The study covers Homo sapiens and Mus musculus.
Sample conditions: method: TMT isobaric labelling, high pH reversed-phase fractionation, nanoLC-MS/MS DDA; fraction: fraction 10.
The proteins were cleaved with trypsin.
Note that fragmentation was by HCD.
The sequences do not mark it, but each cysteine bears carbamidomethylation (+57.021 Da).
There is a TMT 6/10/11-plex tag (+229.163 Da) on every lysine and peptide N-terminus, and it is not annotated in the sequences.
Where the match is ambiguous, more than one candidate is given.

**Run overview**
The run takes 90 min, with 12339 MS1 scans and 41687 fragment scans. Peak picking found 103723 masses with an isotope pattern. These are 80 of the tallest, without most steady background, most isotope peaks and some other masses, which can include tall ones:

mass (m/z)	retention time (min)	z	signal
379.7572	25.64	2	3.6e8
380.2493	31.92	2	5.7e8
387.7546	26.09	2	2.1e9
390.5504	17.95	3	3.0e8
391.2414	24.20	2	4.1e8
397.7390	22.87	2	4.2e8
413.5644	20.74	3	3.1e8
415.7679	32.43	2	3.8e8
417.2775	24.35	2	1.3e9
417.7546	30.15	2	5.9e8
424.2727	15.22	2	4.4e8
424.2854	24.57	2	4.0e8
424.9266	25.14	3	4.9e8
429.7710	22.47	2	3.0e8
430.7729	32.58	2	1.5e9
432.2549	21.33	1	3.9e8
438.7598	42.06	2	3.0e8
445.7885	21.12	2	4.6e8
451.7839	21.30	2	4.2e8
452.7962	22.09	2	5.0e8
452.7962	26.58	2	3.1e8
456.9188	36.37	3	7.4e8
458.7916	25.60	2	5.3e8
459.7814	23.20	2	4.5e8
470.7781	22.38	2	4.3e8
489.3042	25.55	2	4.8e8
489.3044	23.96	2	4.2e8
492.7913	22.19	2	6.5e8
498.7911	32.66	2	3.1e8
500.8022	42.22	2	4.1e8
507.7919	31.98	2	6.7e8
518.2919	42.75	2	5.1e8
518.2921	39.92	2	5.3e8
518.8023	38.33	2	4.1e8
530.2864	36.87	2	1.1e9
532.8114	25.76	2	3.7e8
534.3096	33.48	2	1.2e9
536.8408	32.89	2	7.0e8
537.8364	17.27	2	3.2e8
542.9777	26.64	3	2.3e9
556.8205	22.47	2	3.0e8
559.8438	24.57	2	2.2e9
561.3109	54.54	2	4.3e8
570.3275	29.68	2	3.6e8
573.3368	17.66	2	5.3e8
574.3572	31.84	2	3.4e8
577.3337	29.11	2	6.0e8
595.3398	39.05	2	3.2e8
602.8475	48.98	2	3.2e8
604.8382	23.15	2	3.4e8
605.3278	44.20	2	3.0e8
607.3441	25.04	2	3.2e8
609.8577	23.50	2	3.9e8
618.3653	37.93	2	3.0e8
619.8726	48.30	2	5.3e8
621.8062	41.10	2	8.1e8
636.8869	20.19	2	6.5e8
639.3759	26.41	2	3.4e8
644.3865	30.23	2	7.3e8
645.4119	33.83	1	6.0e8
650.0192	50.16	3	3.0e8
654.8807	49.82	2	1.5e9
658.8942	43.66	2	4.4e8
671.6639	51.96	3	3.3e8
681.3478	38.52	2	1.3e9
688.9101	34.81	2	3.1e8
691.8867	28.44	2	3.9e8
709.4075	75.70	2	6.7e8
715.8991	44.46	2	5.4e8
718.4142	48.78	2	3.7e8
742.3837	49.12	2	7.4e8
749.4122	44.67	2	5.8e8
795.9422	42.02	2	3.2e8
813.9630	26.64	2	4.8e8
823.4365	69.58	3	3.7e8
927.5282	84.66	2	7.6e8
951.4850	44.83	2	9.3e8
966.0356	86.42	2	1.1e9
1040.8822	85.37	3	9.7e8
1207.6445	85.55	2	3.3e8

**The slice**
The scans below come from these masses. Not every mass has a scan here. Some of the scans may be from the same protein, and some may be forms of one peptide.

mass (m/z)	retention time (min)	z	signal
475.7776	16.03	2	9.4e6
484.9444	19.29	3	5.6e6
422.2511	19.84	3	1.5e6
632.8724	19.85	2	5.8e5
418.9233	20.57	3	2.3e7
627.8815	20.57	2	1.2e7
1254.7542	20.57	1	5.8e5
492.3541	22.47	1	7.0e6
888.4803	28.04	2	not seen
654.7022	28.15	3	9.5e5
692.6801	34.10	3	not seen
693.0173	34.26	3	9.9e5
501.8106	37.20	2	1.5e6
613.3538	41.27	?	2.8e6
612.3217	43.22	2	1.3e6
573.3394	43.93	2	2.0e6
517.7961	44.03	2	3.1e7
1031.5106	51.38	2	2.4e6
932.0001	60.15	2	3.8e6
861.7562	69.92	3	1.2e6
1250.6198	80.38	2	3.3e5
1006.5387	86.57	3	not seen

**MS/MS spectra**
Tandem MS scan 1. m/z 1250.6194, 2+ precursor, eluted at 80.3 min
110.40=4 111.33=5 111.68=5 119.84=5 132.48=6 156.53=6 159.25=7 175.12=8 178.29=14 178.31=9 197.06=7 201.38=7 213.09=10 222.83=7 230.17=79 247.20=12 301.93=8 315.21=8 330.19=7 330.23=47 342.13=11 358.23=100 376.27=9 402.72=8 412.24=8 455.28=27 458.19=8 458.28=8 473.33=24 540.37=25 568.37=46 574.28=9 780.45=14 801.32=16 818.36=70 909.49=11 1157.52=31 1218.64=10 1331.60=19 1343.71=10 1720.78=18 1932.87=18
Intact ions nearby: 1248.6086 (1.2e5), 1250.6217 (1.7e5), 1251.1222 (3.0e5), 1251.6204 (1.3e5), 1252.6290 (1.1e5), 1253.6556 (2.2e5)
Peak annotations: {"y1": 175.12, "int PD": 213.09, "cleaved tag": 230.17, "a1": 330.23, "int PDE": 342.13, "b1": 358.23, "b2": 455.28, "a3": 540.37, "b3": 568.37, "b5": 780.45, "y8": 818.36, "b6": 909.49, "y11": 1157.52, "y13": 1331.60, "b10": 1343.71, "y16": 1720.78, "y18": 1932.87}
Possible identities:
1. QPLPDEFLSSPLEPGACNGSR	0.90
Source protein: Ubiquitin carboxyl-terminal hydrolase 4 (Usp4, P35123)

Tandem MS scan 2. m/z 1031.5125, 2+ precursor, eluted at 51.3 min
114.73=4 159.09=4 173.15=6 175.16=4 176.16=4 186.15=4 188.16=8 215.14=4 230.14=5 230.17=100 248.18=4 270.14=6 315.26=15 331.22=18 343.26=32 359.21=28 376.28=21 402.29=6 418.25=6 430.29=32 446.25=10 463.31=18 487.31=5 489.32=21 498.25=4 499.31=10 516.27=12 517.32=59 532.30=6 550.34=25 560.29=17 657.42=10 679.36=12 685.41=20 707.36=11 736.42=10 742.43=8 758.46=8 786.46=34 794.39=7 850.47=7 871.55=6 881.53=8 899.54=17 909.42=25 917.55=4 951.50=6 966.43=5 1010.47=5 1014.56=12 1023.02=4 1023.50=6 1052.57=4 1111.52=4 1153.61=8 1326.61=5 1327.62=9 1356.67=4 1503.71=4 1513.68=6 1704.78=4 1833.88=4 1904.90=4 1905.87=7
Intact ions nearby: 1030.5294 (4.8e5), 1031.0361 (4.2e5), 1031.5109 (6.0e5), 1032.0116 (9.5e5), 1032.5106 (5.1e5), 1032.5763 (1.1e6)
Peak annotations: {"immonium W": 159.09, "cleaved tag": 230.17, "a1": 331.22, "b1": 359.21, "y1": 376.28, "a2": 418.25, "b2": 446.25, "y2": 463.31, "a3": 532.30, "y3": 550.34, "b3": 560.29, "a4": 679.36, "b4": 707.36, "y4": 736.42, "b5": 794.39, "y5": 850.47, "b6": 909.42, "y6": 951.50, "b7": 1010.47, "y7": 1052.57, "b8": 1111.52, "y8": 1153.61, "b10": 1326.61}
Possible identities:
1. ESNFSDTTTNWSSK	0.99
Source protein: G-protein coupled receptor-associated protein LMBRD2 (Lmbrd2, Q8C561)

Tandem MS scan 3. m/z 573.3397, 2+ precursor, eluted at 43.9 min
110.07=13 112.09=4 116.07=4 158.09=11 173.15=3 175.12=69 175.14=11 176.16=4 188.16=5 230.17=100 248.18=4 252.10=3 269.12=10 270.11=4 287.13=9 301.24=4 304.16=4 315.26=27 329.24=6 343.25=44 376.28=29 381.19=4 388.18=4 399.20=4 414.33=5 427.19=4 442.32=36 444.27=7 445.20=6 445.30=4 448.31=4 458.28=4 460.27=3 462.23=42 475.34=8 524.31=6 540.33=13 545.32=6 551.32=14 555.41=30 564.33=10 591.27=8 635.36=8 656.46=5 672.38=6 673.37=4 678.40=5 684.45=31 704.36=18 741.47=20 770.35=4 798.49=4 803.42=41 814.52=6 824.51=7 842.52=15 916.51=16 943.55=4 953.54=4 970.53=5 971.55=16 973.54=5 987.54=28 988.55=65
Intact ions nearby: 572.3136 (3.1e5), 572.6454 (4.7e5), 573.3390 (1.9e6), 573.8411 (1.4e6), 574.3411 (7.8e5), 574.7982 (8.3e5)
Peak annotations: {"immonium R-NH3": 112.09, "y1-NH3": 158.09, "y1": 175.12, "cleaved tag": 230.17, "y2-NH3": 287.13, "y2": 304.16, "a1": 315.26, "b1": 343.25, "y3-NH3": 388.18, "a2": 414.33, "b2": 442.32, "y4-NH3": 445.20, "y4": 462.23, "b3": 555.41, "precursor-H2O^2": 564.33, "y5": 591.27, "a4": 656.46, "b4": 684.45, "y6": 704.36, "b5": 741.47, "y7": 803.42, "a6": 814.52, "b6-H2O": 824.51, "b6": 842.52, "b7-H2O": 953.54}
Possible identities:
1. IVLEGTER	0.99
Source protein: Guanine nucleotide exchange factor C9orf72 homolog (C9orf72, Q6DFW0)

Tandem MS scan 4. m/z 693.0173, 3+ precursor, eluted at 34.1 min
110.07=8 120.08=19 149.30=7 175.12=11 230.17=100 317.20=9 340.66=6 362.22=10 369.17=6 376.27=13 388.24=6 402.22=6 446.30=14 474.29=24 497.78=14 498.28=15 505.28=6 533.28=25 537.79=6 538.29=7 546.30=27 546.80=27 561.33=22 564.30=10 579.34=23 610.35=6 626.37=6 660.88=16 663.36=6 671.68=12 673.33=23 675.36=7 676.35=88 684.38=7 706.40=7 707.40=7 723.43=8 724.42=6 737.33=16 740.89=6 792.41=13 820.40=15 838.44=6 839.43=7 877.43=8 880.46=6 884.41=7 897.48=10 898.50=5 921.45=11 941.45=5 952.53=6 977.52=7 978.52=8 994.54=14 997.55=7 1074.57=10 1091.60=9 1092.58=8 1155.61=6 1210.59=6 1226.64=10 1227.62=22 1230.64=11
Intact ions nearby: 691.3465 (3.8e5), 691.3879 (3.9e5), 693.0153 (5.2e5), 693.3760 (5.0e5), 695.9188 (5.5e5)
Peak annotations: {"immonium F": 120.08, "y1": 175.12, "cleaved tag": 230.17, "b1": 317.20, "y6^2": 362.22, "y9^2": 497.78, "y9^2+i": 498.28, "a3": 505.28, "b3": 533.28, "y10-NH3^2": 537.79, "y10^2": 546.30, "y10^2+i": 546.80, "y5": 626.37, "b5-CH4SO": 673.33, "y6-NH3": 706.40, "y6-NH3+i": 707.40, "y6": 723.43, "b5": 737.33, "b6-CH4SO": 820.40, "y8-NH3": 880.46, "b6": 884.41, "y8": 897.48, "b7-CH4SO": 921.45, "y9-NH3": 977.52, "y9-NH3+i": 978.52, "y9": 994.54, "y10-NH3": 1074.57, "y10": 1091.60}
Possible identities:
1. STDM[Oxidation]GFTPPSSPPTRPR via the M+1 peak	0.99
Source protein: Kinesin-like protein KIF21B (Kif21b, Q9QXL1)

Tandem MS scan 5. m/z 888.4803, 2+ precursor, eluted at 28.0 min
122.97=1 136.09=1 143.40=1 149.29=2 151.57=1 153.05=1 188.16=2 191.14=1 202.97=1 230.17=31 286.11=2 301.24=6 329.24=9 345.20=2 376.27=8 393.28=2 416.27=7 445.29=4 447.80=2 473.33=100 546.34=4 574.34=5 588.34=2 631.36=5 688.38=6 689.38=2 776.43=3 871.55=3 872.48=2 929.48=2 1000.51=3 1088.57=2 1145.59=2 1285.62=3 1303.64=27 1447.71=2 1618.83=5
Peak annotations: {"cleaved tag": 230.17, "a1": 301.24, "b1": 329.24, "y1": 376.27, "b2": 416.27, "a3": 445.29, "y2": 473.33, "a4": 546.34, "b4": 574.34, "y3": 588.34, "b5": 631.36, "b6": 688.38, "y5": 776.43, "b8": 872.48, "b9": 929.48, "b10": 1000.51, "y9": 1088.57, "y10": 1145.59, "b13-H2O": 1285.62, "b13": 1303.64, "y14": 1447.71}
Possible identities:
1. VSGTGGPSGASTDPK	0.99
Source protein: Calsyntenin-3 (Clstn3, Q99JH7)

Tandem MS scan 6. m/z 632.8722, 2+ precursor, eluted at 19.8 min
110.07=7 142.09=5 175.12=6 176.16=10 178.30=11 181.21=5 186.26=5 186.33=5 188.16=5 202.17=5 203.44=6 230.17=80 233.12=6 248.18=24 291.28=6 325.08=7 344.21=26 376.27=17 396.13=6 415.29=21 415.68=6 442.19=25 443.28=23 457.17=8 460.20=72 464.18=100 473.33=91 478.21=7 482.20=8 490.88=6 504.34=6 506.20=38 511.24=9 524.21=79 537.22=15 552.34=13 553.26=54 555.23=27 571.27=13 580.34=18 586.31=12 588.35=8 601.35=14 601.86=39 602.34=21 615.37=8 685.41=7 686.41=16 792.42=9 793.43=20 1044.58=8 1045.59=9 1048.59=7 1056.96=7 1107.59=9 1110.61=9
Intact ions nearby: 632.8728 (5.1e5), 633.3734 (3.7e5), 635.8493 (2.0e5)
Peak annotations: {"immonium H": 110.07, "cleaved tag": 230.17, "b1": 344.21, "y1": 376.27, "a2": 415.29, "b2": 443.28, "y2": 473.33, "a3": 552.34, "b3": 580.34, "y3": 588.35, "y4": 685.41, "b5": 792.42}
Possible identities:
1. NVHPDPK	0.99
Source protein: G-protein coupled receptor-associated protein LMBRD2 (Lmbrd2, Q8C561)

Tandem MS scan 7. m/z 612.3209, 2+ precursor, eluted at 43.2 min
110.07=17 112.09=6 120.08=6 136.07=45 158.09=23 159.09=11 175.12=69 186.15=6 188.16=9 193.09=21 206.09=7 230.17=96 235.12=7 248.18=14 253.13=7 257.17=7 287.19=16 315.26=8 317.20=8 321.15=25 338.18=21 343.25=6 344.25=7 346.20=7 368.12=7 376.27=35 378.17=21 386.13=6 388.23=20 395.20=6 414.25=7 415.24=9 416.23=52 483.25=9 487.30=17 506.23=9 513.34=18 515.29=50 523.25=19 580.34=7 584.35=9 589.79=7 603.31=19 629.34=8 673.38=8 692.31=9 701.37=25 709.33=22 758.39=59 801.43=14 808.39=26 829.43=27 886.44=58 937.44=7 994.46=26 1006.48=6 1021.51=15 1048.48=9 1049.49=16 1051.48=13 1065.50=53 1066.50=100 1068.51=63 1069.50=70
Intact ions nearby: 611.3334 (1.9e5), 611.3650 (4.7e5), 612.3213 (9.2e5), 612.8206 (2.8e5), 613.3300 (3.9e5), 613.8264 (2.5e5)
Peak annotations: {"immonium R-NH3": 112.09, "immonium Y": 136.07, "y1-NH3": 158.09, "immonium W": 159.09, "y1": 175.12, "cleaved tag": 230.17, "b1": 287.19, "y2-NH3": 321.15, "y2": 338.18, "y3-NH3": 378.17, "a2": 388.23, "y3": 395.20, "b2": 416.23, "a3": 487.30, "y5-NH3": 506.23, "b3": 515.29, "y5": 523.25, "precursor-H2O^2": 603.31, "a4": 673.38, "y6-NH3": 692.31, "b4": 701.37, "y6": 709.33, "b5": 758.39, "a6": 801.43, "y7": 808.39, "b6": 829.43, "b7": 886.44, "y8": 937.44, "a8": 1021.51, "b8": 1049.49}
Possible identities:
1. GEVWGAGYR	0.99
Source protein: Thyroid receptor-interacting protein 6 (Trip6, Q9Z1Y4)

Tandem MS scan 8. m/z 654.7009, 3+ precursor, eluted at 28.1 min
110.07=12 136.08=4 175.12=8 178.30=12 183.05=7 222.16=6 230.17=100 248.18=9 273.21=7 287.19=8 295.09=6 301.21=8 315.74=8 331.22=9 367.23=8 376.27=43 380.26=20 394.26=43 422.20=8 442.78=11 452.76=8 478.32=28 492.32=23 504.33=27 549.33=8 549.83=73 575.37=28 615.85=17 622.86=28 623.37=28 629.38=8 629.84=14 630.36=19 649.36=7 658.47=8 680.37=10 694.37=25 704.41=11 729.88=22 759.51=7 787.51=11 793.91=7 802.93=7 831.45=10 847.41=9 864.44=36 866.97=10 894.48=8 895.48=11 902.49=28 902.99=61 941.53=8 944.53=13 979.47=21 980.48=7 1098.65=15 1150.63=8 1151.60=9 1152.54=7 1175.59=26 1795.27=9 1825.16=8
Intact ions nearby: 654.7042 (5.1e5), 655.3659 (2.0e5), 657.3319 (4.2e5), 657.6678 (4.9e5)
Peak annotations: {"cleaved tag": 230.17, "a1": 273.21, "b1": 301.21, "y1": 376.27, "b3^2": 394.26, "b4^2": 442.78, "b5^2": 492.32, "y2": 504.33, "b6^2": 549.83, "y3": 575.37, "b7^2": 629.84, "b2": 658.47, "b8^2": 694.37, "y4": 704.41, "b9^2": 729.88, "a3": 759.51, "b3": 787.51, "b10^2": 793.91, "y10^2": 831.45, "y5-NH3": 847.41, "y5": 864.44, "y6": 979.47, "b6": 1098.65, "y8": 1175.59}
Possible identities:
1. AKEPVDCEAQK	0.99
Source protein: Calsyntenin-3 (Clstn3, Q99JH7)

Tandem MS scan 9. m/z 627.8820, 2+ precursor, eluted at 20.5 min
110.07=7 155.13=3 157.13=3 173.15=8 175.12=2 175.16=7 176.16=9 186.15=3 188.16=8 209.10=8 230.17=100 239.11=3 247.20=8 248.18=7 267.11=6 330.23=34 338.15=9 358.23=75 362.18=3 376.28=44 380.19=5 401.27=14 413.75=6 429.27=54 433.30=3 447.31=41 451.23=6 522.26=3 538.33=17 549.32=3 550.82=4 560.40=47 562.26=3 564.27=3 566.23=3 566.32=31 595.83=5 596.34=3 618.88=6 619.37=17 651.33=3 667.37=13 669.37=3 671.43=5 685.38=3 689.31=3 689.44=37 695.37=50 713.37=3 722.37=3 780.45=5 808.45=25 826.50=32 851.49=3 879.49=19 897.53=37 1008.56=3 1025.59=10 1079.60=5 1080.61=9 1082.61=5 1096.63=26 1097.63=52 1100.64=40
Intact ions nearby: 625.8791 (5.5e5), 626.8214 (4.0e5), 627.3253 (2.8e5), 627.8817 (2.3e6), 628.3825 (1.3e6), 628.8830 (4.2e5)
Peak annotations: {"immonium H": 110.07, "int AH": 209.10, "cleaved tag": 230.17, "int HE-CO": 239.11, "int HE": 267.11, "a1": 330.23, "int AHE": 338.15, "b1": 358.23, "int HEL-H2O": 362.18, "y1": 376.28, "int HEL": 380.19, "a2": 401.27, "y5^2": 413.75, "b2": 429.27, "y2": 447.31, "int AHEL": 451.23, "a3": 538.33, "y3": 560.40, "b3": 566.32, "precursor-H2O^2": 618.88, "precursor-NH3^2": 619.37, "a4": 667.37, "y4-H2O": 671.43, "y4": 689.44, "b4": 695.37, "a5": 780.45, "b5": 808.45, "y5": 826.50, "a6": 851.49, "b6": 879.49, "y6": 897.53}
Possible identities:
1. QAHELAK	0.99
Source protein: GTPase NRas (Nras, P08556)

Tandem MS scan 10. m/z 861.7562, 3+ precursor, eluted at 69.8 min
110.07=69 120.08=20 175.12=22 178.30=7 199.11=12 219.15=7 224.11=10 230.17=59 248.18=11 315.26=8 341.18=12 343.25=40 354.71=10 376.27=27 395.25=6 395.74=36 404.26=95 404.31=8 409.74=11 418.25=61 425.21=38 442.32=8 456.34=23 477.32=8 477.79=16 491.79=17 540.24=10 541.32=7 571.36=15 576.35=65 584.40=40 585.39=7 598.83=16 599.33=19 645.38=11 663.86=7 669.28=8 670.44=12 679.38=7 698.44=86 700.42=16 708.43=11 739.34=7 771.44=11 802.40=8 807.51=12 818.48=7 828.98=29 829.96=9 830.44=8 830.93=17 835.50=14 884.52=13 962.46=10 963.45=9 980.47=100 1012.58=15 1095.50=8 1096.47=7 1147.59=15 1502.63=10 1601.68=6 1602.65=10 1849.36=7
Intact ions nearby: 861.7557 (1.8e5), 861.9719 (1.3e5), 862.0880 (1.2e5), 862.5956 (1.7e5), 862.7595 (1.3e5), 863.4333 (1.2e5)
Peak annotations: {"immonium H": 110.07, "immonium F": 120.08, "y1": 175.12, "int PT": 199.11, "cleaved tag": 230.17, "a1": 315.26, "b1": 343.25, "b5-NH3^2": 409.74, "b5^2": 418.25, "y3": 425.21, "b2": 456.34, "b6^2": 491.79, "y4": 540.24, "b7^2": 541.32, "b3": 584.40, "b8^2": 598.83, "b8^2+i": 599.33, "y5": 669.28, "a4": 670.44, "b4": 698.44, "b11^2": 802.40, "a5": 807.51, "b5": 835.50, "y8-H2O": 962.46, "y8-NH3": 963.45, "y8": 980.47, "y9": 1095.50, "y12": 1502.63, "y13": 1601.68}
Possible identities:
1. LIQNHFVDEYDPTIEDSYR	0.99
Source protein: GTPase NRas (Nras, P08556) (or a close relative)

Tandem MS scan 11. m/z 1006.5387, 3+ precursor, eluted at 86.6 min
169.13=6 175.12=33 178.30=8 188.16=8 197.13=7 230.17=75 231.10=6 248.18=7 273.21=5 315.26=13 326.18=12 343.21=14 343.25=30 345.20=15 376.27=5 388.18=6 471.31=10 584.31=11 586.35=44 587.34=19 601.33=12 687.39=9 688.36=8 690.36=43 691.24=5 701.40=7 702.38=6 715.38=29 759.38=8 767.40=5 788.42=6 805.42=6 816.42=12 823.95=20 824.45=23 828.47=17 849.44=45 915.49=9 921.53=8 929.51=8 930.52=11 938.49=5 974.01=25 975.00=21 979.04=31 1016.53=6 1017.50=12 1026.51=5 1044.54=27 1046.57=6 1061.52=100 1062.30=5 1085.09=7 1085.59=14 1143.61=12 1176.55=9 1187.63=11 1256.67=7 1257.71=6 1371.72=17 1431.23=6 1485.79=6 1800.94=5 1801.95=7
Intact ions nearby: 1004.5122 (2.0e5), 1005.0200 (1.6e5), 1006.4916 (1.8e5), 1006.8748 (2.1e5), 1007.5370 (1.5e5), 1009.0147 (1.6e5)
Peak annotations: {"int PV-CO": 169.13, "y1": 175.12, "int PV": 197.13, "cleaved tag": 230.17, "int TE": 231.10, "a1": 315.26, "b1": 343.25, "y3-NH3": 388.18, "b2": 471.31, "y5-NH3": 584.31, "b3": 586.35, "y5": 601.33, "a4": 687.39, "int DIKD": 701.40, "y6": 702.38, "b4": 715.38, "y11^2": 767.40, "y12^2": 823.95, "y12^2+i": 824.45, "b5": 828.47, "y7": 849.44, "b6": 915.49, "b12^2": 921.53, "b13^2": 979.04, "b7": 1044.54, "y9": 1061.52, "b15^2": 1085.09, "b15^2+i": 1085.59, "b8": 1143.61, "y10": 1176.55, "b10": 1371.72}
Possible identities:
1. LQDELSEVIDIKDPDFTPVTER	0.99
Source protein: Protein SHQ1 homolog (Shq1, Q7TMX5)

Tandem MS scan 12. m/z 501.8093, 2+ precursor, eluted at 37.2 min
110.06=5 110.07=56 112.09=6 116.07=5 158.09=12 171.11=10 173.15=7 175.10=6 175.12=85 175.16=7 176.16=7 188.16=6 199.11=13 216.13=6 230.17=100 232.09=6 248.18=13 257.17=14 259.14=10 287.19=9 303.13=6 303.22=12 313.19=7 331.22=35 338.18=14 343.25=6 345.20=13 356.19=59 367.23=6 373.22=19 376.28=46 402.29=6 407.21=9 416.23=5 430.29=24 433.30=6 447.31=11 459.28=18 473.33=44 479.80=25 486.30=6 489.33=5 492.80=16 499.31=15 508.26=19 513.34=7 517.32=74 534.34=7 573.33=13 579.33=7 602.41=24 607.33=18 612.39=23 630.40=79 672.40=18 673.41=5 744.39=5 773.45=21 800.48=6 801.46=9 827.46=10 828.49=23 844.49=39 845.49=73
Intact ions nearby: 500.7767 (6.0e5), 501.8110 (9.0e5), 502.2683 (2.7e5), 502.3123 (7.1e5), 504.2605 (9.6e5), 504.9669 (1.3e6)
Peak annotations: {"immonium R-NH3": 112.09, "y1-NH3": 158.09, "int PT-CO": 171.11, "y1": 175.12, "int PT": 199.11, "cleaved tag": 230.17, "y2-NH3": 259.14, "a1": 303.22, "b1": 331.22, "y3-NH3": 356.19, "y3": 373.22, "a2": 402.29, "b2": 430.29, "y4": 486.30, "a3": 489.33, "precursor-H2O^2": 492.80, "b3-H2O": 499.31, "b3": 517.32, "y5": 573.33, "a4": 602.41, "b4-H2O": 612.39, "b4": 630.40, "y6": 672.40}
Possible identities:
1. TVSLPTR	0.98
Source protein: Kinesin-like protein KIF21B (Kif21b, Q9QXL1)

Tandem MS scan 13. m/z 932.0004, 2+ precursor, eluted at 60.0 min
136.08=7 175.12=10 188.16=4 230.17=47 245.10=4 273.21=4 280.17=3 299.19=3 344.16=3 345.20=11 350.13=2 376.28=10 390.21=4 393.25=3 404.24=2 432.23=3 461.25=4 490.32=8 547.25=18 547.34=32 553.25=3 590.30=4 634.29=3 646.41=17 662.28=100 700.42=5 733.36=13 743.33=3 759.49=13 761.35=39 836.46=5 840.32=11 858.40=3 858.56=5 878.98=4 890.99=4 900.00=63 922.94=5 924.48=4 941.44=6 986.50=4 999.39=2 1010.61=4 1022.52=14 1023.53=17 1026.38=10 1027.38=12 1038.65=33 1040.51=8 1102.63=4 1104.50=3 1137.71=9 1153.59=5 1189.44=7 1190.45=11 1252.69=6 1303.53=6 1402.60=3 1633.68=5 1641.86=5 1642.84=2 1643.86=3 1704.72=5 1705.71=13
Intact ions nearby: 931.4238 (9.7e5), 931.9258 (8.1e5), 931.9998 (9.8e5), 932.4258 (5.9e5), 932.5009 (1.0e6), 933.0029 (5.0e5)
Peak annotations: {"cleaved tag": 230.17, "int VPM[Oxidation]": 344.16, "b1": 345.20, "y1": 376.28, "a2": 404.24, "b2": 432.23, "y2": 490.32, "b3": 547.25, "y3": 547.34, "a4": 634.29, "y4": 646.41, "b4": 662.28, "a5": 733.36, "y5": 759.49, "b5": 761.35, "b6": 858.40, "y6": 858.56, "precursor-CH4SO^2": 900.00, "b7-CH4SO": 941.44, "y8-CH4SO": 1038.65, "b8-CH4SO": 1040.51, "y8": 1102.63, "b8": 1104.50, "y9-CH4SO": 1137.71, "b9-CH4SO": 1153.59}
Possible identities:
1. DSDDVPM[Oxidation]VLVGNK	0.99
Source protein: GTPase NRas (Nras, P08556) (or a close relative)

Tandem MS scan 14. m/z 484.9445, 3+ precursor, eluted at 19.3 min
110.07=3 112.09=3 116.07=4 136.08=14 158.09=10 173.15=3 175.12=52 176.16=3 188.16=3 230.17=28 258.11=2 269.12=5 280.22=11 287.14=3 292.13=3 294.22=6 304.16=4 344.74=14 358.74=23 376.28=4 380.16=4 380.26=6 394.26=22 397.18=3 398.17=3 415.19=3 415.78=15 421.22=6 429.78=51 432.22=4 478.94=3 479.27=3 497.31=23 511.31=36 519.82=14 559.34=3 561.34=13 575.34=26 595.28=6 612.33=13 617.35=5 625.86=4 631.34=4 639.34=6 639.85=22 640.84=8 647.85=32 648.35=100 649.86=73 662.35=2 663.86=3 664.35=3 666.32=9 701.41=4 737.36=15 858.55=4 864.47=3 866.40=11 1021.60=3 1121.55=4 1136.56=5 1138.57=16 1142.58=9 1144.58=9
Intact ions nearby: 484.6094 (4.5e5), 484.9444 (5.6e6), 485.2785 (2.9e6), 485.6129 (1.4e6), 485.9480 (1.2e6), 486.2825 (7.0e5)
Peak annotations: {"immonium R-NH3": 112.09, "immonium Y": 136.08, "y1-NH3": 158.09, "y1": 175.12, "cleaved tag": 230.17, "int QE": 258.11, "y2-NH3": 287.14, "int YQ": 292.13, "b1^2": 294.22, "y2": 304.16, "b2^2": 358.74, "b3^2": 394.26, "y3-NH3": 415.19, "b4^2": 429.78, "y3": 432.22, "precursor-H2O^3": 478.94, "precursor-NH3^3": 479.27, "b5^2": 511.31, "b6^2": 575.34, "y4": 595.28, "b7-NH3^2": 631.34, "b7^2": 639.85, "y5": 666.32, "y6": 737.36, "b4": 858.55, "y7": 866.40, "b5": 1021.60}
Possible identities:
1. KEAAYQER	0.99
Source protein: RNA-binding protein 25 (Rbm25, B2RY56)

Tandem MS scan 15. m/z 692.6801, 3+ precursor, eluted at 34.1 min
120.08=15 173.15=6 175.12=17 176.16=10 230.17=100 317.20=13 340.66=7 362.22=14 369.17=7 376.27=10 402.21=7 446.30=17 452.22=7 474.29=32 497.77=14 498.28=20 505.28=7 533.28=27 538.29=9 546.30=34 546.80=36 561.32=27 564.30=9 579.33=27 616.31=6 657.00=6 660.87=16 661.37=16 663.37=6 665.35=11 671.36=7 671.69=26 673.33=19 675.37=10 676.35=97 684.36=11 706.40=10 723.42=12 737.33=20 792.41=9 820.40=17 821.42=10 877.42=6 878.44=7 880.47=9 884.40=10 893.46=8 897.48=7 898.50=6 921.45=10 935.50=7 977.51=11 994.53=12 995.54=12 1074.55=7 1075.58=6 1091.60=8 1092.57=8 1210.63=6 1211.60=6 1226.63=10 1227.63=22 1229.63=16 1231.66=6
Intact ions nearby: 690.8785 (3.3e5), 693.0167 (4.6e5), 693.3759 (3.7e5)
Peak annotations: {"immonium F": 120.08, "y1": 175.12, "cleaved tag": 230.17, "b1": 317.20, "y6^2": 362.22, "y9^2": 497.77, "a3": 505.28, "b3": 533.28, "y10^2": 546.30, "y10^2+i": 546.80, "b4-CH4SO": 616.31, "b5-CH4SO": 673.33, "y6-NH3": 706.40, "y6": 723.42, "b5": 737.33, "b6-CH4SO": 820.40, "y8-NH3": 880.47, "b6": 884.40, "y8": 897.48, "b7-CH4SO": 921.45, "y9-NH3": 977.51, "y9": 994.53, "y9+i": 995.54, "y10-NH3": 1074.55, "y10": 1091.60}
Possible identities:
1. STDM[Oxidation]GFTPPSSPPTRPR	0.90
Source protein: Kinesin-like protein KIF21B (Kif21b, Q9QXL1)

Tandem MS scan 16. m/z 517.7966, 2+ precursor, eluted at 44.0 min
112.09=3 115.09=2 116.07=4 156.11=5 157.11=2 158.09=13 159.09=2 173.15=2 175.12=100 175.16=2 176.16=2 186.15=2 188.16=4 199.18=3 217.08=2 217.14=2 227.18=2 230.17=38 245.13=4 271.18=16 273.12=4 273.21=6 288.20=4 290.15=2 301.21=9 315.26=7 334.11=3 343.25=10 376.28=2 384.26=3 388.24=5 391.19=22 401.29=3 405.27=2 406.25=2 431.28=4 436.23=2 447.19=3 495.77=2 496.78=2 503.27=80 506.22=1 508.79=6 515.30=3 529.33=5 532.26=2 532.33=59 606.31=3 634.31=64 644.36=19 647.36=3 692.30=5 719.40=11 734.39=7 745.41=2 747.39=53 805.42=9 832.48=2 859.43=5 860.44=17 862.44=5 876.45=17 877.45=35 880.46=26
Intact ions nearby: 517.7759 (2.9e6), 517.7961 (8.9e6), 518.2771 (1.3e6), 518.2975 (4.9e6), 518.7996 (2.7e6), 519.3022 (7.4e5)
Peak annotations: {"immonium R-NH3": 112.09, "y1-H2O": 157.11, "y1-NH3": 158.09, "y1": 175.12, "int LI-CO": 199.18, "int ML-CO": 217.14, "int LI": 227.18, "cleaved tag": 230.17, "int ML": 245.13, "y2-NH3": 271.18, "a1": 273.21, "y2": 288.20, "b1": 301.21, "int SDM": 334.11, "y3-NH3": 384.26, "b2": 388.24, "y3": 401.29, "int SDML": 447.19, "b3": 503.27, "precursor-H2O^2": 508.79, "y4-NH3": 515.30, "y4": 532.33, "a4": 606.31, "b4": 634.31, "y5": 647.36, "a5": 719.40, "y6": 734.39, "b5": 747.39}
Possible identities:
1. ASDMLIR	0.99
Source protein: RNA-binding protein 25 (Rbm25, B2RY56)

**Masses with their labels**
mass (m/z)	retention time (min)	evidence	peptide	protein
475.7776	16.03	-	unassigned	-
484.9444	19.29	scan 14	KEAAYQER	Rbm25
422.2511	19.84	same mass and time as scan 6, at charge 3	NVHPDPK	Lmbrd2
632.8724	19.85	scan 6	NVHPDPK	Lmbrd2
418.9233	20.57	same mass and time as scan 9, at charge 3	QAHELAK	Nras
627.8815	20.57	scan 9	QAHELAK	Nras
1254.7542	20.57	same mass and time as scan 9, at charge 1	QAHELAK	Nras
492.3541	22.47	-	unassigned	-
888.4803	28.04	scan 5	VSGTGGPSGASTDPK	Clstn3
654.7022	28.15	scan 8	AKEPVDCEAQK	Clstn3
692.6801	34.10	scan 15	STDM[Oxidation]GFTPPSSPPTRPR	Kif21b
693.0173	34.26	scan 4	STDM[Oxidation]GFTPPSSPPTRPR via the M+1 peak	Kif21b
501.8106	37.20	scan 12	TVSLPTR	Kif21b
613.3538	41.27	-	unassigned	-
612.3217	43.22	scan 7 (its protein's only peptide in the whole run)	GEVWGAGYR	Trip6 (rests on one peptide)
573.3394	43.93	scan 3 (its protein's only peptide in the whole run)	IVLEGTER	C9orf72 (rests on one peptide)
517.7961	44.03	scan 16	ASDMLIR	Rbm25
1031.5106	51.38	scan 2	ESNFSDTTTNWSSK	Lmbrd2
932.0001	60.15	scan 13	DSDDVPM[Oxidation]VLVGNK	Nras (or a close relative)
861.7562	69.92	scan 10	LIQNHFVDEYDPTIEDSYR	Nras (or a close relative)
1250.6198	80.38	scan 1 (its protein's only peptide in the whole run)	QPLPDEFLSSPLEPGACNGSR	Usp4 (rests on one peptide)
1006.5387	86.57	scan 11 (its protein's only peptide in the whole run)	LQDELSEVIDIKDPDFTPVTER	Shq1 (rests on one peptide)

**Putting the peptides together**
- Scans 2 and 6: 2 peptides of G-protein coupled receptor-associated protein LMBRD2 (Lmbrd2, Q8C561). These scans cover residues 615-635 of its 694 residues.
- Scans 4, 12 and 15: 2 peptides of Kinesin-like protein KIF21B (Kif21b, Q9QXL1). These scans cover residues 1196-1202 and 1233-1249 of its 1668 residues.
- Scans 5 and 8: 2 peptides of Calsyntenin-3 (Clstn3, Q99JH7). These scans cover residues 93-103 and 877-891 of its 956 residues.
- Scans 9, 10 and 13: 3 peptides of GTPase NRas (Nras, P08556). These scans cover residues 23-41, 105-117 and 129-135 of its 189 residues. 2 of the peptides could also come from a close relative.
- Scans 14 and 16: 2 peptides of RNA-binding protein 25 (Rbm25, B2RY56). These scans cover residues 98-104 and 448-455 of its 838 residues.